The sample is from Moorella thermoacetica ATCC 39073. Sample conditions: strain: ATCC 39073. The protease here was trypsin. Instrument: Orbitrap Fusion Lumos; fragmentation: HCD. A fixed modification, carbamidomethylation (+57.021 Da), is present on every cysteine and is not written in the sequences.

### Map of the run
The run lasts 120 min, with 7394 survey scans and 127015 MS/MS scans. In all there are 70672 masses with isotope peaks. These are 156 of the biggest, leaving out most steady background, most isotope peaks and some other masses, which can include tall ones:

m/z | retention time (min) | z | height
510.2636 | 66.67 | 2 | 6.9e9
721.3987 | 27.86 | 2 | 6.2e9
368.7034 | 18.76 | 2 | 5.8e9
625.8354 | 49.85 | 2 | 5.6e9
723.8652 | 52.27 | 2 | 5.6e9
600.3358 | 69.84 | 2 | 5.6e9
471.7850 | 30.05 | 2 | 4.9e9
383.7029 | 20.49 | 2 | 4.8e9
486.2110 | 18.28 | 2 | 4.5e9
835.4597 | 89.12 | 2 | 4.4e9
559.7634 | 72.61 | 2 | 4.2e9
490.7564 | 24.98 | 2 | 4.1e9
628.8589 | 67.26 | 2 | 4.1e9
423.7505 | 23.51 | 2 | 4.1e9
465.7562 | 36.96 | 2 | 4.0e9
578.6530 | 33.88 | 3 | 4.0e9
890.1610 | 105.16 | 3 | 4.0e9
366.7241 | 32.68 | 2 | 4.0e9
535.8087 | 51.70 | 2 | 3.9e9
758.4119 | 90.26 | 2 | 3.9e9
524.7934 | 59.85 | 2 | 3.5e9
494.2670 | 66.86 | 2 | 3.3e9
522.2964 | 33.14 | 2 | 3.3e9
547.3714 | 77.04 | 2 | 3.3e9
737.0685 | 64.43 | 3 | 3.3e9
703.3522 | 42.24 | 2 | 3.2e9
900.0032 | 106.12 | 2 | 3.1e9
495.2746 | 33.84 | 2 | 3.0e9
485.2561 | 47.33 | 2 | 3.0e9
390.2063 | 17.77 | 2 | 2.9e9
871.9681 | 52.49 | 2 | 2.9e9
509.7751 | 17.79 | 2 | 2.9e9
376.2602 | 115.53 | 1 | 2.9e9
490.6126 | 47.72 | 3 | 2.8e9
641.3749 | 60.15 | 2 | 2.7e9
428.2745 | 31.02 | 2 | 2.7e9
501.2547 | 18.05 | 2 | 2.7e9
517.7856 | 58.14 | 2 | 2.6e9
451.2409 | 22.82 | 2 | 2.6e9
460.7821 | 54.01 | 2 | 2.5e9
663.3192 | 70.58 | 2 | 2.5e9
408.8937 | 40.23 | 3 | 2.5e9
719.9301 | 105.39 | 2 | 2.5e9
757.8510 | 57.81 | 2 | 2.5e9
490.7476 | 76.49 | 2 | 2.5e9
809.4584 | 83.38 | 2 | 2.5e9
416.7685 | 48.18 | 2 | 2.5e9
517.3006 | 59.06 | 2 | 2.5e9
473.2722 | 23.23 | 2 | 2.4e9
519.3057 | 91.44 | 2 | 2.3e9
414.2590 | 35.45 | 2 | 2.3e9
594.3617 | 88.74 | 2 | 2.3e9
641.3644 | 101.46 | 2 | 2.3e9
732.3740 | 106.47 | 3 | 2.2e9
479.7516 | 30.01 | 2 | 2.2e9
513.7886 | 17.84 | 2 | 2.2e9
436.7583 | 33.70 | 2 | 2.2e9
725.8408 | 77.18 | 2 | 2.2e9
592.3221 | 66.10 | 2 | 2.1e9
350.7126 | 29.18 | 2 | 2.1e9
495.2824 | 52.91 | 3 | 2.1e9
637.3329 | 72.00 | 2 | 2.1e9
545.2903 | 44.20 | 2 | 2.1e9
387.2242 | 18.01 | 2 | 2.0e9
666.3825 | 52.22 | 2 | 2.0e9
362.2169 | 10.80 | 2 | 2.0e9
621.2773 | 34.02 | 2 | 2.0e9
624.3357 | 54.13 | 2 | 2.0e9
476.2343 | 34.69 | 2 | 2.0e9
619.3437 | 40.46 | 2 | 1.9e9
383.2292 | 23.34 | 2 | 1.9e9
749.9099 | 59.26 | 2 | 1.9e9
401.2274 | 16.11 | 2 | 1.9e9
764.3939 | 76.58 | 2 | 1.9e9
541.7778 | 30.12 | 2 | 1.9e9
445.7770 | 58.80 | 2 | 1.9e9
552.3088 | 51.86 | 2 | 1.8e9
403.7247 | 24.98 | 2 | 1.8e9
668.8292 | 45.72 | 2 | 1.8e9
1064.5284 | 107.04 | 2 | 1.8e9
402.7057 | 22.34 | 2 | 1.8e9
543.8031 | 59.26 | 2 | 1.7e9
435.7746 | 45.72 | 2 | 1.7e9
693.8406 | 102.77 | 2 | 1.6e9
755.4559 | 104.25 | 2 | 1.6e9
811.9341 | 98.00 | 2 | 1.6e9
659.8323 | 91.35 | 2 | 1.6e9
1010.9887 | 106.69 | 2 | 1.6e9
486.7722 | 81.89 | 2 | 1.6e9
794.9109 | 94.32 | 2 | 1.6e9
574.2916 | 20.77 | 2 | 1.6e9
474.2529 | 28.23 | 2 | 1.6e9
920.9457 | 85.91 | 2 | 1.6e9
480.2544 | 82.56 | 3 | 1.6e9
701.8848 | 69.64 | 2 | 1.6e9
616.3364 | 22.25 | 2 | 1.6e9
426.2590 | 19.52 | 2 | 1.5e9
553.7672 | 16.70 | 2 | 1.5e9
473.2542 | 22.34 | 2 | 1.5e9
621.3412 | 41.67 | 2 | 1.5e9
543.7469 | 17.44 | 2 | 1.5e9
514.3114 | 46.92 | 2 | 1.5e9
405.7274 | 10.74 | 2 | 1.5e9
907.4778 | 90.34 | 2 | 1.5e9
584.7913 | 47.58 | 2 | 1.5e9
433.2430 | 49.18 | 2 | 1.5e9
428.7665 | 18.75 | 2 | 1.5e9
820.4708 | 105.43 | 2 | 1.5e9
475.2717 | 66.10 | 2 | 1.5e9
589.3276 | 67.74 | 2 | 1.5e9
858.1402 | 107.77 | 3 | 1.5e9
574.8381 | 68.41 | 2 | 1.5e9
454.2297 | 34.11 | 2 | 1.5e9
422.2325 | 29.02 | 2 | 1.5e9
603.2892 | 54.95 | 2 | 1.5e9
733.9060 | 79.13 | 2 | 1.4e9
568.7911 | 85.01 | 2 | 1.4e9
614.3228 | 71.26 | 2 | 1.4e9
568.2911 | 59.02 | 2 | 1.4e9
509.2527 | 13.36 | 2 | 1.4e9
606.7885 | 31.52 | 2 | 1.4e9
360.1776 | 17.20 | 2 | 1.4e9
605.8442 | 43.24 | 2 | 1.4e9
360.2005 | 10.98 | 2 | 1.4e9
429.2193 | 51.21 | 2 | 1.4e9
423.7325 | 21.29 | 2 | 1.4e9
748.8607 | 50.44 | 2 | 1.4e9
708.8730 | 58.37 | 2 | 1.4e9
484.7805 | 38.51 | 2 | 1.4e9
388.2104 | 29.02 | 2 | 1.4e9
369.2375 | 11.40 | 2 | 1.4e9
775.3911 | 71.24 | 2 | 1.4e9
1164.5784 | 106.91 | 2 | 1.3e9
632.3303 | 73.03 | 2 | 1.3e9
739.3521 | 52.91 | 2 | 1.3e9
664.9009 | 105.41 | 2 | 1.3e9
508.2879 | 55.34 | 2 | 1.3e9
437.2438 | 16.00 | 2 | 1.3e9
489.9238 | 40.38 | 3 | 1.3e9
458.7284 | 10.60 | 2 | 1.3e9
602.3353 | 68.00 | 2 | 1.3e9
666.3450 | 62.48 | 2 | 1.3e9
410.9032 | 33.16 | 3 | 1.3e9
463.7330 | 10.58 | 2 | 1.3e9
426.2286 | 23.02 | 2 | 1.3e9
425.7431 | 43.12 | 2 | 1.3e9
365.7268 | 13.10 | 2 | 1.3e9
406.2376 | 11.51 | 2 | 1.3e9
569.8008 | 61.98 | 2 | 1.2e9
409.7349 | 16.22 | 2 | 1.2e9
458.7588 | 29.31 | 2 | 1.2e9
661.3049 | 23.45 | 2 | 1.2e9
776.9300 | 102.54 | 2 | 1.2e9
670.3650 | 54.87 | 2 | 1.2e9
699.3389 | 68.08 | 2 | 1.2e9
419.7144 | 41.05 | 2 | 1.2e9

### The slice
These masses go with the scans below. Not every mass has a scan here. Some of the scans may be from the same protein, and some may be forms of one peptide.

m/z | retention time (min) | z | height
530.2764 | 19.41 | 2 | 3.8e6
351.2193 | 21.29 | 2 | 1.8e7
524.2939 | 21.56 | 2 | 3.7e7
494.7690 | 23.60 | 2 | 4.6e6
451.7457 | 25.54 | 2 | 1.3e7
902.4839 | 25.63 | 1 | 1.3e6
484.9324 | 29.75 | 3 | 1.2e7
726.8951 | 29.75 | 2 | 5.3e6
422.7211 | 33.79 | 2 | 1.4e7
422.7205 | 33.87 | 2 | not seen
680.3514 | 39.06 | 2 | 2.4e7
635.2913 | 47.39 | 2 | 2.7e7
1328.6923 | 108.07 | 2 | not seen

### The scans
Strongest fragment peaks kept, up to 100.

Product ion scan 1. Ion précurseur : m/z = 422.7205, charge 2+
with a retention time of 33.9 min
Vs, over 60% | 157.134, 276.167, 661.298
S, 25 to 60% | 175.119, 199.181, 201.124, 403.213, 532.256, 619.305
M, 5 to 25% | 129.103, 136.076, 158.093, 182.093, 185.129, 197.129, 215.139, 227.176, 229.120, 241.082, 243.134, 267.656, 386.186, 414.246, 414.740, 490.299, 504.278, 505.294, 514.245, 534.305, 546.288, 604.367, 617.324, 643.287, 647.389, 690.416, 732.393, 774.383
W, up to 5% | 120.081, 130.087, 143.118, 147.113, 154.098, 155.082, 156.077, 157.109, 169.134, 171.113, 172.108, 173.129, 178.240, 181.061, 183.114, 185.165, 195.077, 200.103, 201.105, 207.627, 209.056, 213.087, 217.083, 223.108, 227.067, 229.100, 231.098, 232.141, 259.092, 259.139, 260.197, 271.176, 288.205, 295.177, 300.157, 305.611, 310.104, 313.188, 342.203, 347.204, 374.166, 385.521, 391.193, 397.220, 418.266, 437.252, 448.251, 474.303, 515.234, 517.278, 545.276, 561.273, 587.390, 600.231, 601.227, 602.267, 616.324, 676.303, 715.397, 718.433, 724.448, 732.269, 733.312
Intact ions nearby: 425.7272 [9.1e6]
Sequence: DLAMPAAR
Confidence in the match: strong, 85%
Next best: something unlisted - very weak, 15%
Source protein: DNA repair protein RecN (Moth_1507, Q2RIC3)
Peak annotations:
175.119 y1
201.124 a2
229.120 b2
414.246 y4
158.093 y1-NH3
616.324 y6
300.157 b3
397.220 y4-NH3
157.109 y1-H2O
207.627 y4²⁺
Further peaks fit a co-eluting peptide: IIDIDTR (2+), giving b2 227.176, y2 276.167, b3 342.203, y3 391.193, y4 504.278, y5 619.305, y6 732.393

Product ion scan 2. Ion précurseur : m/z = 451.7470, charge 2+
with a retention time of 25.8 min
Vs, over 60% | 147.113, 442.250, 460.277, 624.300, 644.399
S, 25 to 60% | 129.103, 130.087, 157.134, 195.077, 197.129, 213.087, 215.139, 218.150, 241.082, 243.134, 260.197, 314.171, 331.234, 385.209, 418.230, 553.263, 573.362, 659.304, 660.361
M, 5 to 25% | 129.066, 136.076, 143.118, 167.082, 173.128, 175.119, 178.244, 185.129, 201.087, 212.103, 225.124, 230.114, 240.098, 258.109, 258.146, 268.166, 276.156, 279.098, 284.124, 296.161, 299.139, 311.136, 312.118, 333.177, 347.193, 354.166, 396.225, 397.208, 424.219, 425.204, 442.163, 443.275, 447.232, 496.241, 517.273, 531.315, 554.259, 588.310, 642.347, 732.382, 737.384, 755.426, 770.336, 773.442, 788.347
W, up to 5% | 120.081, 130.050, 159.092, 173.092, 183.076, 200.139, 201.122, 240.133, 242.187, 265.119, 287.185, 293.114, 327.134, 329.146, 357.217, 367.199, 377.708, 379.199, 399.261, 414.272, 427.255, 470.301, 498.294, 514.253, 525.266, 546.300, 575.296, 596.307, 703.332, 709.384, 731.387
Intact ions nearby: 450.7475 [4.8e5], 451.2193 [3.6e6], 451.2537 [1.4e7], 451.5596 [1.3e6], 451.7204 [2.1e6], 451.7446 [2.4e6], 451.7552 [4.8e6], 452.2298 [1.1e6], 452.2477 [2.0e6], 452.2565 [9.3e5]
Sequence: EIELAAEK
Confidence in the match: very strong, 99%
Source protein: DNA repair protein RecN (Moth_1507, Q2RIC3)
Peak annotations:
147.113 y1
215.139 a2
130.087 y1-NH3
129.103 y1-H2O
314.171 int(ELA)
418.230 y4
660.361 y6
385.209 int(ELAA)
243.134 b2
531.315 y5
347.193 y3
642.347 y6-H2O
276.156 y2
773.442 y7
225.124 b2-H2O
354.166 b3-H2O
296.161 int(ELA-H2O)
258.146 y2-H2O
755.426 y7-H2O
427.255 int(IELA)
Further peaks fit a co-eluting peptide: QEALEAIK (2+), giving b2 258.109, y2 260.197, b3 329.146, y3 331.234, y4 460.277, y5 573.362, y6 644.399

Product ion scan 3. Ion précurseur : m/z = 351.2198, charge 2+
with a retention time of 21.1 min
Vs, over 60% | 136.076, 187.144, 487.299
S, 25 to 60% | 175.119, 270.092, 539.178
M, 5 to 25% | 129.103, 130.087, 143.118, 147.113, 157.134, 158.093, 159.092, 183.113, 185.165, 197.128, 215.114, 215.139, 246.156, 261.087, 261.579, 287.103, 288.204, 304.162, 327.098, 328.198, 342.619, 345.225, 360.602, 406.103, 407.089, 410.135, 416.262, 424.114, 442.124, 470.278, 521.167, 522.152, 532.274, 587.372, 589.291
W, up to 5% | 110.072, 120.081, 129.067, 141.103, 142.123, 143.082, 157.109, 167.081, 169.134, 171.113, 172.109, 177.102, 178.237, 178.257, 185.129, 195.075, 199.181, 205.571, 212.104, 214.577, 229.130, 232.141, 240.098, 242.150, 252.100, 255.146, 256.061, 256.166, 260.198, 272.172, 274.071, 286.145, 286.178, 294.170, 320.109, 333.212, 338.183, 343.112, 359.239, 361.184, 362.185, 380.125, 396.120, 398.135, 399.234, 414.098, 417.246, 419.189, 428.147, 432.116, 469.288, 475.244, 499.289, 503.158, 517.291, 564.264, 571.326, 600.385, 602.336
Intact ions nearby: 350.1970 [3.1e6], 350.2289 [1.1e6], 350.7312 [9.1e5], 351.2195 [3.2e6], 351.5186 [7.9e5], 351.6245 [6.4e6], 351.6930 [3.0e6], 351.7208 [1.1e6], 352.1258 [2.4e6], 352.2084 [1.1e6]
Sequence: TLAAIGR
Confidence in the match: moderate, 65%
Next best: TIAAIGR - very weak, 35%
Leucine and isoleucine cannot be told apart here.
Source protein: DNA repair protein RecN (Moth_1507, Q2RIC3)
Peak annotations under the best match:
487.299 y5
187.144 a2
175.119 y1
416.262 y4
215.139 b2
215.114 y2-NH3
345.225 y3
158.093 y1-NH3
197.128 b2-H2O
328.198 y3-NH3
470.278 y5-NH3
232.141 y2
600.385 y6
157.109 y1-H2O
256.166 int(LAA)
399.234 y4-NH3
242.150 int(AIG)
286.178 b3

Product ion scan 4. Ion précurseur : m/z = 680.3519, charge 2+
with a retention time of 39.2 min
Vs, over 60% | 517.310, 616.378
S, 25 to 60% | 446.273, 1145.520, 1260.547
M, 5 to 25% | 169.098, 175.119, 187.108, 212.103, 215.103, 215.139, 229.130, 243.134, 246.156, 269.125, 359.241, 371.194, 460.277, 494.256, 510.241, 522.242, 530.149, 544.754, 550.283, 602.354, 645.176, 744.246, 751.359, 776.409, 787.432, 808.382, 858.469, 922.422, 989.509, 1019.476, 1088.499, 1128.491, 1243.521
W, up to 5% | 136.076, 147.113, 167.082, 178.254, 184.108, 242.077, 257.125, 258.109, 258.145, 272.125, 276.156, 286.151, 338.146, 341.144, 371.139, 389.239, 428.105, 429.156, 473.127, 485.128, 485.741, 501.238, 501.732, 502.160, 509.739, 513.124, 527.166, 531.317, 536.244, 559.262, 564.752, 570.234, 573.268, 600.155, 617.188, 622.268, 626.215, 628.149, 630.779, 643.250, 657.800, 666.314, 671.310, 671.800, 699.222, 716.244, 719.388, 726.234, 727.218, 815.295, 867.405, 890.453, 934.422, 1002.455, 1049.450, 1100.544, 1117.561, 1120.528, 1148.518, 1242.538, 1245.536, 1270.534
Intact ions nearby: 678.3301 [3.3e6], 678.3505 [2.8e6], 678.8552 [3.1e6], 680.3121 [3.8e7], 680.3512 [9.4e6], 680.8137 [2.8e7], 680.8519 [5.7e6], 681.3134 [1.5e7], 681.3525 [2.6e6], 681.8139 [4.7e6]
Sequence: LEQMAGQAAALEK
Confidence in the match: strong, 90%
Source protein: DNA repair protein RecN (Moth_1507, Q2RIC3)
Peak annotations:
858.469 y9
787.432 y8
371.194 b3
989.509 y10
215.139 a2
243.134 b2
550.283 y11-H2O²⁺
602.354 y6
460.277 y4
531.317 y5
1100.544 y11-NH3
389.239 y3
258.145 y2-H2O
1117.561 y11
276.156 y2
147.113 y1
573.268 b5

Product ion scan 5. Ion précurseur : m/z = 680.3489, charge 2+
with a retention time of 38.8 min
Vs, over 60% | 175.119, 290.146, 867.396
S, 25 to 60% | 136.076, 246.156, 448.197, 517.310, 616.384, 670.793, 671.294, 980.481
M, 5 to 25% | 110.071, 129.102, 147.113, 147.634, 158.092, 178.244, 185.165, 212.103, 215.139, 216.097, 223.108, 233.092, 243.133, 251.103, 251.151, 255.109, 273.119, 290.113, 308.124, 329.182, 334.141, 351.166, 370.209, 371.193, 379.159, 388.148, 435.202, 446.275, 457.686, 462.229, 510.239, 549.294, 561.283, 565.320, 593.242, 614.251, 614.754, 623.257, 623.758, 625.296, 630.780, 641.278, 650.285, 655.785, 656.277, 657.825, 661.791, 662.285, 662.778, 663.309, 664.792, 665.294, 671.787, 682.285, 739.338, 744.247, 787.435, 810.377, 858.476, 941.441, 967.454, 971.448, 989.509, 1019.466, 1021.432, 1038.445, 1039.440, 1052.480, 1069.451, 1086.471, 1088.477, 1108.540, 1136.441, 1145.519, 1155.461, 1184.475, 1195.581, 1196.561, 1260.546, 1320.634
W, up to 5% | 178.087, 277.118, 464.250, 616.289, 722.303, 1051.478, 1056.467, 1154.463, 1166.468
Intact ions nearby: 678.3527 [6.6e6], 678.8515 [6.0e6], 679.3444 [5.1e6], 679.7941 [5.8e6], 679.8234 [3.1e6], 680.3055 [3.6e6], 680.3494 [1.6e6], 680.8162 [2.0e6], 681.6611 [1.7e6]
Same precursor as scan 4 and at about the same time. Shared peaks include that scan's b2, b3, y1, y8, y9 and y10.
Sequence: LEQMAGQAAALEK
Confidence in the match: strong, 90%
Source protein: DNA repair protein RecN (Moth_1507, Q2RIC3)
Peak annotations:
858.476 y9
1195.581 b12-H2O
787.435 y8
989.509 y10
243.133 b2
371.193 b3
215.139 a2
1196.561 b12-NH3
971.448 b10
147.113 y1
129.102 y1-H2O
Further peaks fit a co-eluting peptide: YSGALGANYTDAR (2+), giving y1 175.119, y2 246.156, b2 251.103, b3 308.124, b4 379.159, y4 462.229, y5 625.296, y6 739.338, y7 810.377, y8 867.396, y9 980.481, y11 1108.540

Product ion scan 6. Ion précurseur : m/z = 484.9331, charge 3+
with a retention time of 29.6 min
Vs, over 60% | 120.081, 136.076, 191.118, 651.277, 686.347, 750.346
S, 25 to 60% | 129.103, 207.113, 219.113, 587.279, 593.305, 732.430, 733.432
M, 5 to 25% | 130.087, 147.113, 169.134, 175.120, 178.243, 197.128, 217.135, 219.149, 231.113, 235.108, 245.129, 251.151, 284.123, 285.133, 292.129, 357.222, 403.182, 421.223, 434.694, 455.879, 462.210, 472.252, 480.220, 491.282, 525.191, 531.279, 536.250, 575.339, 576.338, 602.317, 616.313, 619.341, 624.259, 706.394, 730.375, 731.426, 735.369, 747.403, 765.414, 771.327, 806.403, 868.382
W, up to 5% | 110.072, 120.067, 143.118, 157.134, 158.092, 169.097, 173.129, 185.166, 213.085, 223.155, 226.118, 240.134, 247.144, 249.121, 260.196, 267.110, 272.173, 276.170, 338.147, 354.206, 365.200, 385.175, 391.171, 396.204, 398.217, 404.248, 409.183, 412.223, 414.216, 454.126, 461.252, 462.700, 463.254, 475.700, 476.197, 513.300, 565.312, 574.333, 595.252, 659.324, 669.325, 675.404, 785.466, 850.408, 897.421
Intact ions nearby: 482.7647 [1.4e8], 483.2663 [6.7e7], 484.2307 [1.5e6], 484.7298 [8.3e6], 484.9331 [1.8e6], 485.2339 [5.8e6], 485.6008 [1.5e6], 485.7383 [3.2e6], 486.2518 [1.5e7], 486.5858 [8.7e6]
Sequence: EHAAALLQQSGSIK
Confidence in the match: strong, 90%
Source protein: DNA repair protein RecN (Moth_1507, Q2RIC3)
Peak annotations:
129.103 y1-H2O
593.305 b6
480.220 b5
730.375 y7-NH3
619.341 y6
147.113 y1
491.282 y5
130.087 y1-NH3
747.403 y7
602.317 y6-NH3
706.394 b7
462.210 b5-H2O
409.183 b4
365.200 y7-H2O²⁺
391.171 b4-H2O
110.072 H immonium
565.312 a6
260.196 y2
404.248 y4
338.147 b3
267.110 b2
Further peaks fit a co-eluting peptide: AFVDDM(+15.99)VR (2+), giving y1 175.120, b2 219.113, y3 421.223, y4 536.250, y5 651.277, y6 750.346

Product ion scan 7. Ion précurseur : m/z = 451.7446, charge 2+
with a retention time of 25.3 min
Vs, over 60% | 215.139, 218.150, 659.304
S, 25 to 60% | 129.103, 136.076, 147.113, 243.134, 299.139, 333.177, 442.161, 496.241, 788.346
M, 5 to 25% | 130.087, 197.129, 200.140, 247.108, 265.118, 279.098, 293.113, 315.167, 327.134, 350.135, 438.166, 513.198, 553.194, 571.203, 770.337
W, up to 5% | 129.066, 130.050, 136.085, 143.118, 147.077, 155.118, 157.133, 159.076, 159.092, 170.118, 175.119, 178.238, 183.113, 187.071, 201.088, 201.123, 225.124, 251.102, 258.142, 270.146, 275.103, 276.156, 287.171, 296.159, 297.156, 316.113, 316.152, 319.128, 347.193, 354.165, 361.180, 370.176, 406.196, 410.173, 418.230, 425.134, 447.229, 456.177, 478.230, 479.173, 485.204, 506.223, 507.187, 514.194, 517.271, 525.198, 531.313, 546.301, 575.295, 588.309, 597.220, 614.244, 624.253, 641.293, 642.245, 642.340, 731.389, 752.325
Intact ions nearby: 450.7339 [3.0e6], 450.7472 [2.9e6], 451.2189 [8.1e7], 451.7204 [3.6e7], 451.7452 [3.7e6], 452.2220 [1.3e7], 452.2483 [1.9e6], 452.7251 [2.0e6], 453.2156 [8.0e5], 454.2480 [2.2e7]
The same precursor as scan 2. The peaks in common include that scan's b2, y1, y2, y3, y4 and y5.
Sequence: EIELAAEK
Confidence in the match: very strong, 98%
Source protein: DNA repair protein RecN (Moth_1507, Q2RIC3)
Peak annotations:
215.139 a2
243.134 b2
129.103 y1-H2O
147.113 y1
130.087 y1-NH3
418.230 y4
531.313 y5
347.193 y3
225.124 b2-H2O
276.156 y2
354.165 b3-H2O
258.142 y2-H2O
Further peaks fit a co-eluting peptide: IEYYDAK (2+), giving y2 218.150, y3 333.177, b3 406.196, y4 496.241, y5 659.304, y6 788.346

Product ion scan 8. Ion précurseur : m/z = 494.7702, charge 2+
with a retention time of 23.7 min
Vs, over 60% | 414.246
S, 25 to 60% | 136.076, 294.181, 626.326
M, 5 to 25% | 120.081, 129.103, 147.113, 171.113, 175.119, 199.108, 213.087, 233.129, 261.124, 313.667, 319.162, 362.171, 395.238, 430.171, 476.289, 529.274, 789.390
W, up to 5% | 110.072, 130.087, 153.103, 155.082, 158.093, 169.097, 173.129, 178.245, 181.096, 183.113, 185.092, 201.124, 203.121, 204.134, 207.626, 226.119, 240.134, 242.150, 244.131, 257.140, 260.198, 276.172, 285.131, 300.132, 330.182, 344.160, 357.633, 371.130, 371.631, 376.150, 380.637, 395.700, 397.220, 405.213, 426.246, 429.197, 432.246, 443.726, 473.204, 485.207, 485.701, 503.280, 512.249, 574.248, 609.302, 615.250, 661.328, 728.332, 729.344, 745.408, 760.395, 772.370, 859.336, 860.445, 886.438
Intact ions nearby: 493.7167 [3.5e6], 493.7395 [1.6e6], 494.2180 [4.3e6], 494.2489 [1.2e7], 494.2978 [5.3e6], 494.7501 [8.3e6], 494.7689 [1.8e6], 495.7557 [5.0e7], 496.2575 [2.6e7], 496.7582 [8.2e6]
Compared with scan 1, this peptide measures about 144.10 Da heavier. Shared peaks include that scan's y1, y4 and y4²⁺.
Sequence: KDLAM(+15.99)PAAR
Confidence in the match: moderate, 80%
Next best: something unlisted - very weak, 20%
Source protein: DNA repair protein RecN (Moth_1507, Q2RIC3), if the peptide is right
Peak annotations:
414.246 y4
175.119 y1
397.220 y4-NH3
860.445 y8
745.408 y7
240.134 int(PAA)
207.626 y4²⁺
158.093 y1-NH3
226.119 b2-H2O
244.131 b2

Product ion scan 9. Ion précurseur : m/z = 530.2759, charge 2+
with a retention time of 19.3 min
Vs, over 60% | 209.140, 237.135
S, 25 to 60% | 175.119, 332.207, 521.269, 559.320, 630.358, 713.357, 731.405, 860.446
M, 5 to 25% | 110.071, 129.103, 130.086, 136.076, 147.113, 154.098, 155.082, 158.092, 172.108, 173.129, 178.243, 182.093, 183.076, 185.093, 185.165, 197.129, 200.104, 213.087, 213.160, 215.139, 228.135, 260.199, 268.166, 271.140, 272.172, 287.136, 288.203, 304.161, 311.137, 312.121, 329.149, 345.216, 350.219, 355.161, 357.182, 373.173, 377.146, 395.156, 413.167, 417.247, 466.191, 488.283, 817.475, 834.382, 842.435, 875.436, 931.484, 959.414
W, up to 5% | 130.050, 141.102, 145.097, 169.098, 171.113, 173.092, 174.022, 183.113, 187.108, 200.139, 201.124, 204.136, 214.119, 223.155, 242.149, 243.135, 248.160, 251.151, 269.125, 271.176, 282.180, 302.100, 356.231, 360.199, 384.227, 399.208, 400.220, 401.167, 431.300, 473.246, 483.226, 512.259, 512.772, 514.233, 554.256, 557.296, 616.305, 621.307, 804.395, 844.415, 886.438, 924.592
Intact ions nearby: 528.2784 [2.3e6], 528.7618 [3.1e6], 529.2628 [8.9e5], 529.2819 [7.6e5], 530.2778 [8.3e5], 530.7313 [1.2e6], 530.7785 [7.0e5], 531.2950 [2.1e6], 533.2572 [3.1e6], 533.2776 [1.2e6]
Sequence: QAETAAALER
Confidence in the match: very strong, 99%
Source protein: DNA repair protein RecN (Moth_1507, Q2RIC3)
Peak annotations:
559.320 y5
521.269 parent-H2O²⁺
630.358 y6
175.119 y1
860.446 y8
731.405 y7
488.283 y4
182.093 b2-H2O
304.161 y2
931.484 y9
200.104 b2
172.108 a2
183.076 b2-NH3
842.435 y8-H2O
311.137 b3-H2O
413.167 b4-NH3
417.247 y3
312.121 b3-NH3
287.136 y2-NH3
373.173 int(AETA)
329.149 b3
158.092 y1-NH3
554.256 b6-H2O
400.220 y3-NH3
214.119 int(AAA)

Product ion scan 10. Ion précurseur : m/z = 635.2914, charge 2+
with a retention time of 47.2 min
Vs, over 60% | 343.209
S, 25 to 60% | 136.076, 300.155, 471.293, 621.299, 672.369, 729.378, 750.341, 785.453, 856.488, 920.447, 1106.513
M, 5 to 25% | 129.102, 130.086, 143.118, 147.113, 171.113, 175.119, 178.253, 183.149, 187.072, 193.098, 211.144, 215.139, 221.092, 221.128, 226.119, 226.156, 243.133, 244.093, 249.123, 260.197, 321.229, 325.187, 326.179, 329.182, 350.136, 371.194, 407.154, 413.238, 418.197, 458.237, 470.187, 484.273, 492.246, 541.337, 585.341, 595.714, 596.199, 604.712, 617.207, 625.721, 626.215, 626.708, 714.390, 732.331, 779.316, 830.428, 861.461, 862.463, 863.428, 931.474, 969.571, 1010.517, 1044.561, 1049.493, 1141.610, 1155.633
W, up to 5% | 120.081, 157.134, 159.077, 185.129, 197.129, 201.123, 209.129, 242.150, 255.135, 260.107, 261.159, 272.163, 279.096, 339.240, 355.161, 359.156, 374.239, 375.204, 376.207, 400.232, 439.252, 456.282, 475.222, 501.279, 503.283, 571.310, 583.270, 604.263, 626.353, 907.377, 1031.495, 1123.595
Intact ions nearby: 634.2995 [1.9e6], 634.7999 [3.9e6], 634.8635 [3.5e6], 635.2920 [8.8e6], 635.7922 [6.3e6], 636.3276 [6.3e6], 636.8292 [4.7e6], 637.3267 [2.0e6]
Sequence: YGEGLEYDPAR
Confidence in the match: very strong, 99%
Source protein: DNA repair protein RecN (Moth_1507, Q2RIC3)
Peak annotations:
343.209 y3
136.076 Y immonium
750.341 y6
920.447 y8
300.155 int(EGL)
621.299 y5
1106.513 y10
221.092 b2
175.119 y1
863.428 y7
244.093 int(GEG)
1049.493 y9
458.237 y4
326.179 y3-NH3
193.098 a2
407.154 b4
350.136 b3
732.331 y6-H2O
Further peaks fit a co-eluting peptide: AGMM(+15.99)FGGVTPGAR (2+), giving b3 260.107, y4 400.232, y5 501.279, y8 714.390, y9 861.461

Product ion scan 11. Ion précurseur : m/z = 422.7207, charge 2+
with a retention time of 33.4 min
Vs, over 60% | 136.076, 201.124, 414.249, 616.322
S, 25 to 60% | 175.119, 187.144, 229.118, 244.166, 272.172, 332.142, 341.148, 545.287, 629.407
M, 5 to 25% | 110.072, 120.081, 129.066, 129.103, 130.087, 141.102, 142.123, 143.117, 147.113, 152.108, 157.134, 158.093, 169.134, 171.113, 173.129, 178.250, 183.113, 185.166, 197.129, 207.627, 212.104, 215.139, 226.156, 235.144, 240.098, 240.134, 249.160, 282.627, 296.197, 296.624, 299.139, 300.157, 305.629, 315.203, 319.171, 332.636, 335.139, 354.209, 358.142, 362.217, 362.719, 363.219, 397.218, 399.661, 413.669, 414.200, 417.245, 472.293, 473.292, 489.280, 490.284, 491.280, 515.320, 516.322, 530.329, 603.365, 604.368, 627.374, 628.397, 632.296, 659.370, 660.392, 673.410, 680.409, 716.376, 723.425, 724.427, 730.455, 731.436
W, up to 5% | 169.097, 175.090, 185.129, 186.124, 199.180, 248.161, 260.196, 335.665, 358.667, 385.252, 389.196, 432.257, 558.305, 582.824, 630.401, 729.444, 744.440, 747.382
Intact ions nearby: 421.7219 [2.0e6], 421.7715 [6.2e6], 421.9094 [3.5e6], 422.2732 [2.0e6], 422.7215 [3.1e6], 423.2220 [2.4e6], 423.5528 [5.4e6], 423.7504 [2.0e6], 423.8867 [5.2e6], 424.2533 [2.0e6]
The same precursor as scan 1 and at about the same time. Shared peaks include that scan's b2, b3, y1, y4, y4²⁺ and y6.
Sequence: DLAMPAAR
Confidence in the match: very strong, 98%
Source protein: DNA repair protein RecN (Moth_1507, Q2RIC3)
Peak annotations:
201.124 a2
616.322 y6
414.249 y4
229.118 b2
175.119 y1
545.287 y5
300.157 b3
397.218 y4-NH3
207.627 y4²⁺
158.093 y1-NH3
240.134 int(PAA)

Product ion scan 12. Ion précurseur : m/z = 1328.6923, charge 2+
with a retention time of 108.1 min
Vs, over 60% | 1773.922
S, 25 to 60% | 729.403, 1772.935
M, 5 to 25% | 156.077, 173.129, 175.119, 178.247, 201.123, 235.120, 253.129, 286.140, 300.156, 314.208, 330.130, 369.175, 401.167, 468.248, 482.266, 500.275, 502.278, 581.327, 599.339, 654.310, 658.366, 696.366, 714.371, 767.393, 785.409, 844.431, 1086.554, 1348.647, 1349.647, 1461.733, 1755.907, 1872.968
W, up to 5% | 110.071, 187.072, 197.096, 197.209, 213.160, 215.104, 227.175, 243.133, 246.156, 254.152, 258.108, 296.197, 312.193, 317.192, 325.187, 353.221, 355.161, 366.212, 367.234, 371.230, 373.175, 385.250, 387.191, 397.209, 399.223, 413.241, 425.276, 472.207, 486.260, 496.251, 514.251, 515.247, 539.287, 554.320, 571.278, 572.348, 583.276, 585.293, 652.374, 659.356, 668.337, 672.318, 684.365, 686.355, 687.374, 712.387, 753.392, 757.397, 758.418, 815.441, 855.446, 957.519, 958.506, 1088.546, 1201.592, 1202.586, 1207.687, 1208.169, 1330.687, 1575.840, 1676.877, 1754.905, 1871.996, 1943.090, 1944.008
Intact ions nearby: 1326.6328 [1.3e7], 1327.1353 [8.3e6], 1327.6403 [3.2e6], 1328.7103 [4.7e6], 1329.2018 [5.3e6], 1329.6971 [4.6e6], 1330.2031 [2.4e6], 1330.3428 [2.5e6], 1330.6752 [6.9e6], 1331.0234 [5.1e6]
Sequence: SILADVDAVPTLIFDEIDAGVGGAAAR
Confidence in the match: very strong, 99%
Source protein: DNA repair protein RecN (Moth_1507, Q2RIC3)
Peak annotations:
1772.935 y18
729.403 y9
1086.554 y12
300.156 int(LAD)
482.266 b5-H2O
1349.647 y14 isotope
1461.733 y15
201.123 b2
502.278 y6
314.208 b3
1348.647 y14
173.129 a2
581.327 b6-H2O
767.393 b8-H2O
500.275 b5
286.140 int(ADV)
401.167 int(ADVD)
599.339 b6
658.366 y8
785.409 b8
844.431 y10
696.366 b7-H2O
714.371 b7
1755.907 y18-NH3
330.130 int(DVD)
175.119 y1
1202.586 y13 isotope
399.223 int(LADV)
425.276 int(PTLI)
957.519 y11
1201.592 y13
296.197 b3-H2O
1754.905 y18-H2O
367.234 b4-H2O
227.175 int(IL)
385.250 b4
687.374 int(PTLIFD)
215.104 int(DV)
317.192 y3
312.193 int(PTL)
413.241 int(ILAD)
572.348 int(PTLIF)
187.072 int(AD)
243.133 int(EI)
1871.996 y19
712.387 y9-NH3
246.156 y2

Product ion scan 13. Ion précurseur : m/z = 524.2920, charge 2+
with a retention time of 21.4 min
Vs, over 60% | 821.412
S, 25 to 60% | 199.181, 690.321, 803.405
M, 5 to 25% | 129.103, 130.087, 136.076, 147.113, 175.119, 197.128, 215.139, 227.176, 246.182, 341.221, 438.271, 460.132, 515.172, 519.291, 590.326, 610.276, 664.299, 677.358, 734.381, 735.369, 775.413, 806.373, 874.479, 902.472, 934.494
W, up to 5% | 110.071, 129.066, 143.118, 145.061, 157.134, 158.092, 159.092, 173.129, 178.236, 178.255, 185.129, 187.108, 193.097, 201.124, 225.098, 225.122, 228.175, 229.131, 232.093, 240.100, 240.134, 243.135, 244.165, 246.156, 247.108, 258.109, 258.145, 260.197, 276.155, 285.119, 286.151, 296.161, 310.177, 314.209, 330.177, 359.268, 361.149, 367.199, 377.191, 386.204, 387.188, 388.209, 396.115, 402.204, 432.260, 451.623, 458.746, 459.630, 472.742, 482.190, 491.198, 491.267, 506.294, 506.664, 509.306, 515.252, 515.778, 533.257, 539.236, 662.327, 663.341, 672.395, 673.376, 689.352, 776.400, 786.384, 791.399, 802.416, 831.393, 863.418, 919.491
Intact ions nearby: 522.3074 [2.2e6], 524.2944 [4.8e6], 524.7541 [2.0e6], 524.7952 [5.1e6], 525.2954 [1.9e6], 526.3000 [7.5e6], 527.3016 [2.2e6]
Sequence: LLSGSASSVAR
Confidence in the match: very strong, 99%
Source protein: DNA repair protein RecN (Moth_1507, Q2RIC3)
Peak annotations:
821.412 y9
199.181 a2
803.405 y9-H2O
734.381 y8
227.176 b2
175.119 y1
590.326 y6
519.291 y5
677.358 y7
934.494 y10
402.204 y9-H2O²⁺
432.260 y4
201.124 int(LS)
330.177 y7-H2O²⁺
173.129 int(LS-CO)
158.092 y1-NH3
515.778 parent-NH3²⁺
258.145 int(LSG)
458.746 y10-H2O²⁺
246.156 y2
314.209 b3
187.108 int(SV)
145.061 int(SG)
240.134 int(LSG-H2O)
229.131 y2-NH3
232.093 int(SGS)

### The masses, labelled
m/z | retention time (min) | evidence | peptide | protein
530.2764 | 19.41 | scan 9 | QAETAAALER | DNA repair protein RecN (Q2RIC3)
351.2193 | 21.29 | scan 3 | TLAAIGR (I or L uncertain) | DNA repair protein RecN (Q2RIC3)
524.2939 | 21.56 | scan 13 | LLSGSASSVAR | DNA repair protein RecN (Q2RIC3)
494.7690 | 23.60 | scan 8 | KDLAM(+15.99)PAAR (uncertain) | DNA repair protein RecN (Q2RIC3), if the peptide is right
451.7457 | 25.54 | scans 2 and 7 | EIELAAEK | DNA repair protein RecN (Q2RIC3)
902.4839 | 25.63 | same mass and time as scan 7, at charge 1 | EIELAAEK | DNA repair protein RecN (Q2RIC3)
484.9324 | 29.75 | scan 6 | EHAAALLQQSGSIK | DNA repair protein RecN (Q2RIC3)
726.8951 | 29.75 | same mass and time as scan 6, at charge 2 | EHAAALLQQSGSIK | DNA repair protein RecN (Q2RIC3)
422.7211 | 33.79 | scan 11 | DLAMPAAR | DNA repair protein RecN (Q2RIC3)
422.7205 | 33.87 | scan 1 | DLAMPAAR | DNA repair protein RecN (Q2RIC3)
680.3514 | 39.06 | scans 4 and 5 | LEQMAGQAAALEK | DNA repair protein RecN (Q2RIC3)
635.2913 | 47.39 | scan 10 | YGEGLEYDPAR | DNA repair protein RecN (Q2RIC3)
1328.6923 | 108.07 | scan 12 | SILADVDAVPTLIFDEIDAGVGGAAAR | DNA repair protein RecN (Q2RIC3)

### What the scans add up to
- Scans 1, 2, 3, 4, 5, 6, 7, 9, 10, 11, 12 and 13: 9 peptides of DNA repair protein RecN (Moth_1507, Q2RIC3). These scans cover residues 289-299, 328-358, 387-394, 446-472, 477-483 and 534-558 of its 558 residues. Scan 8 may belong here too.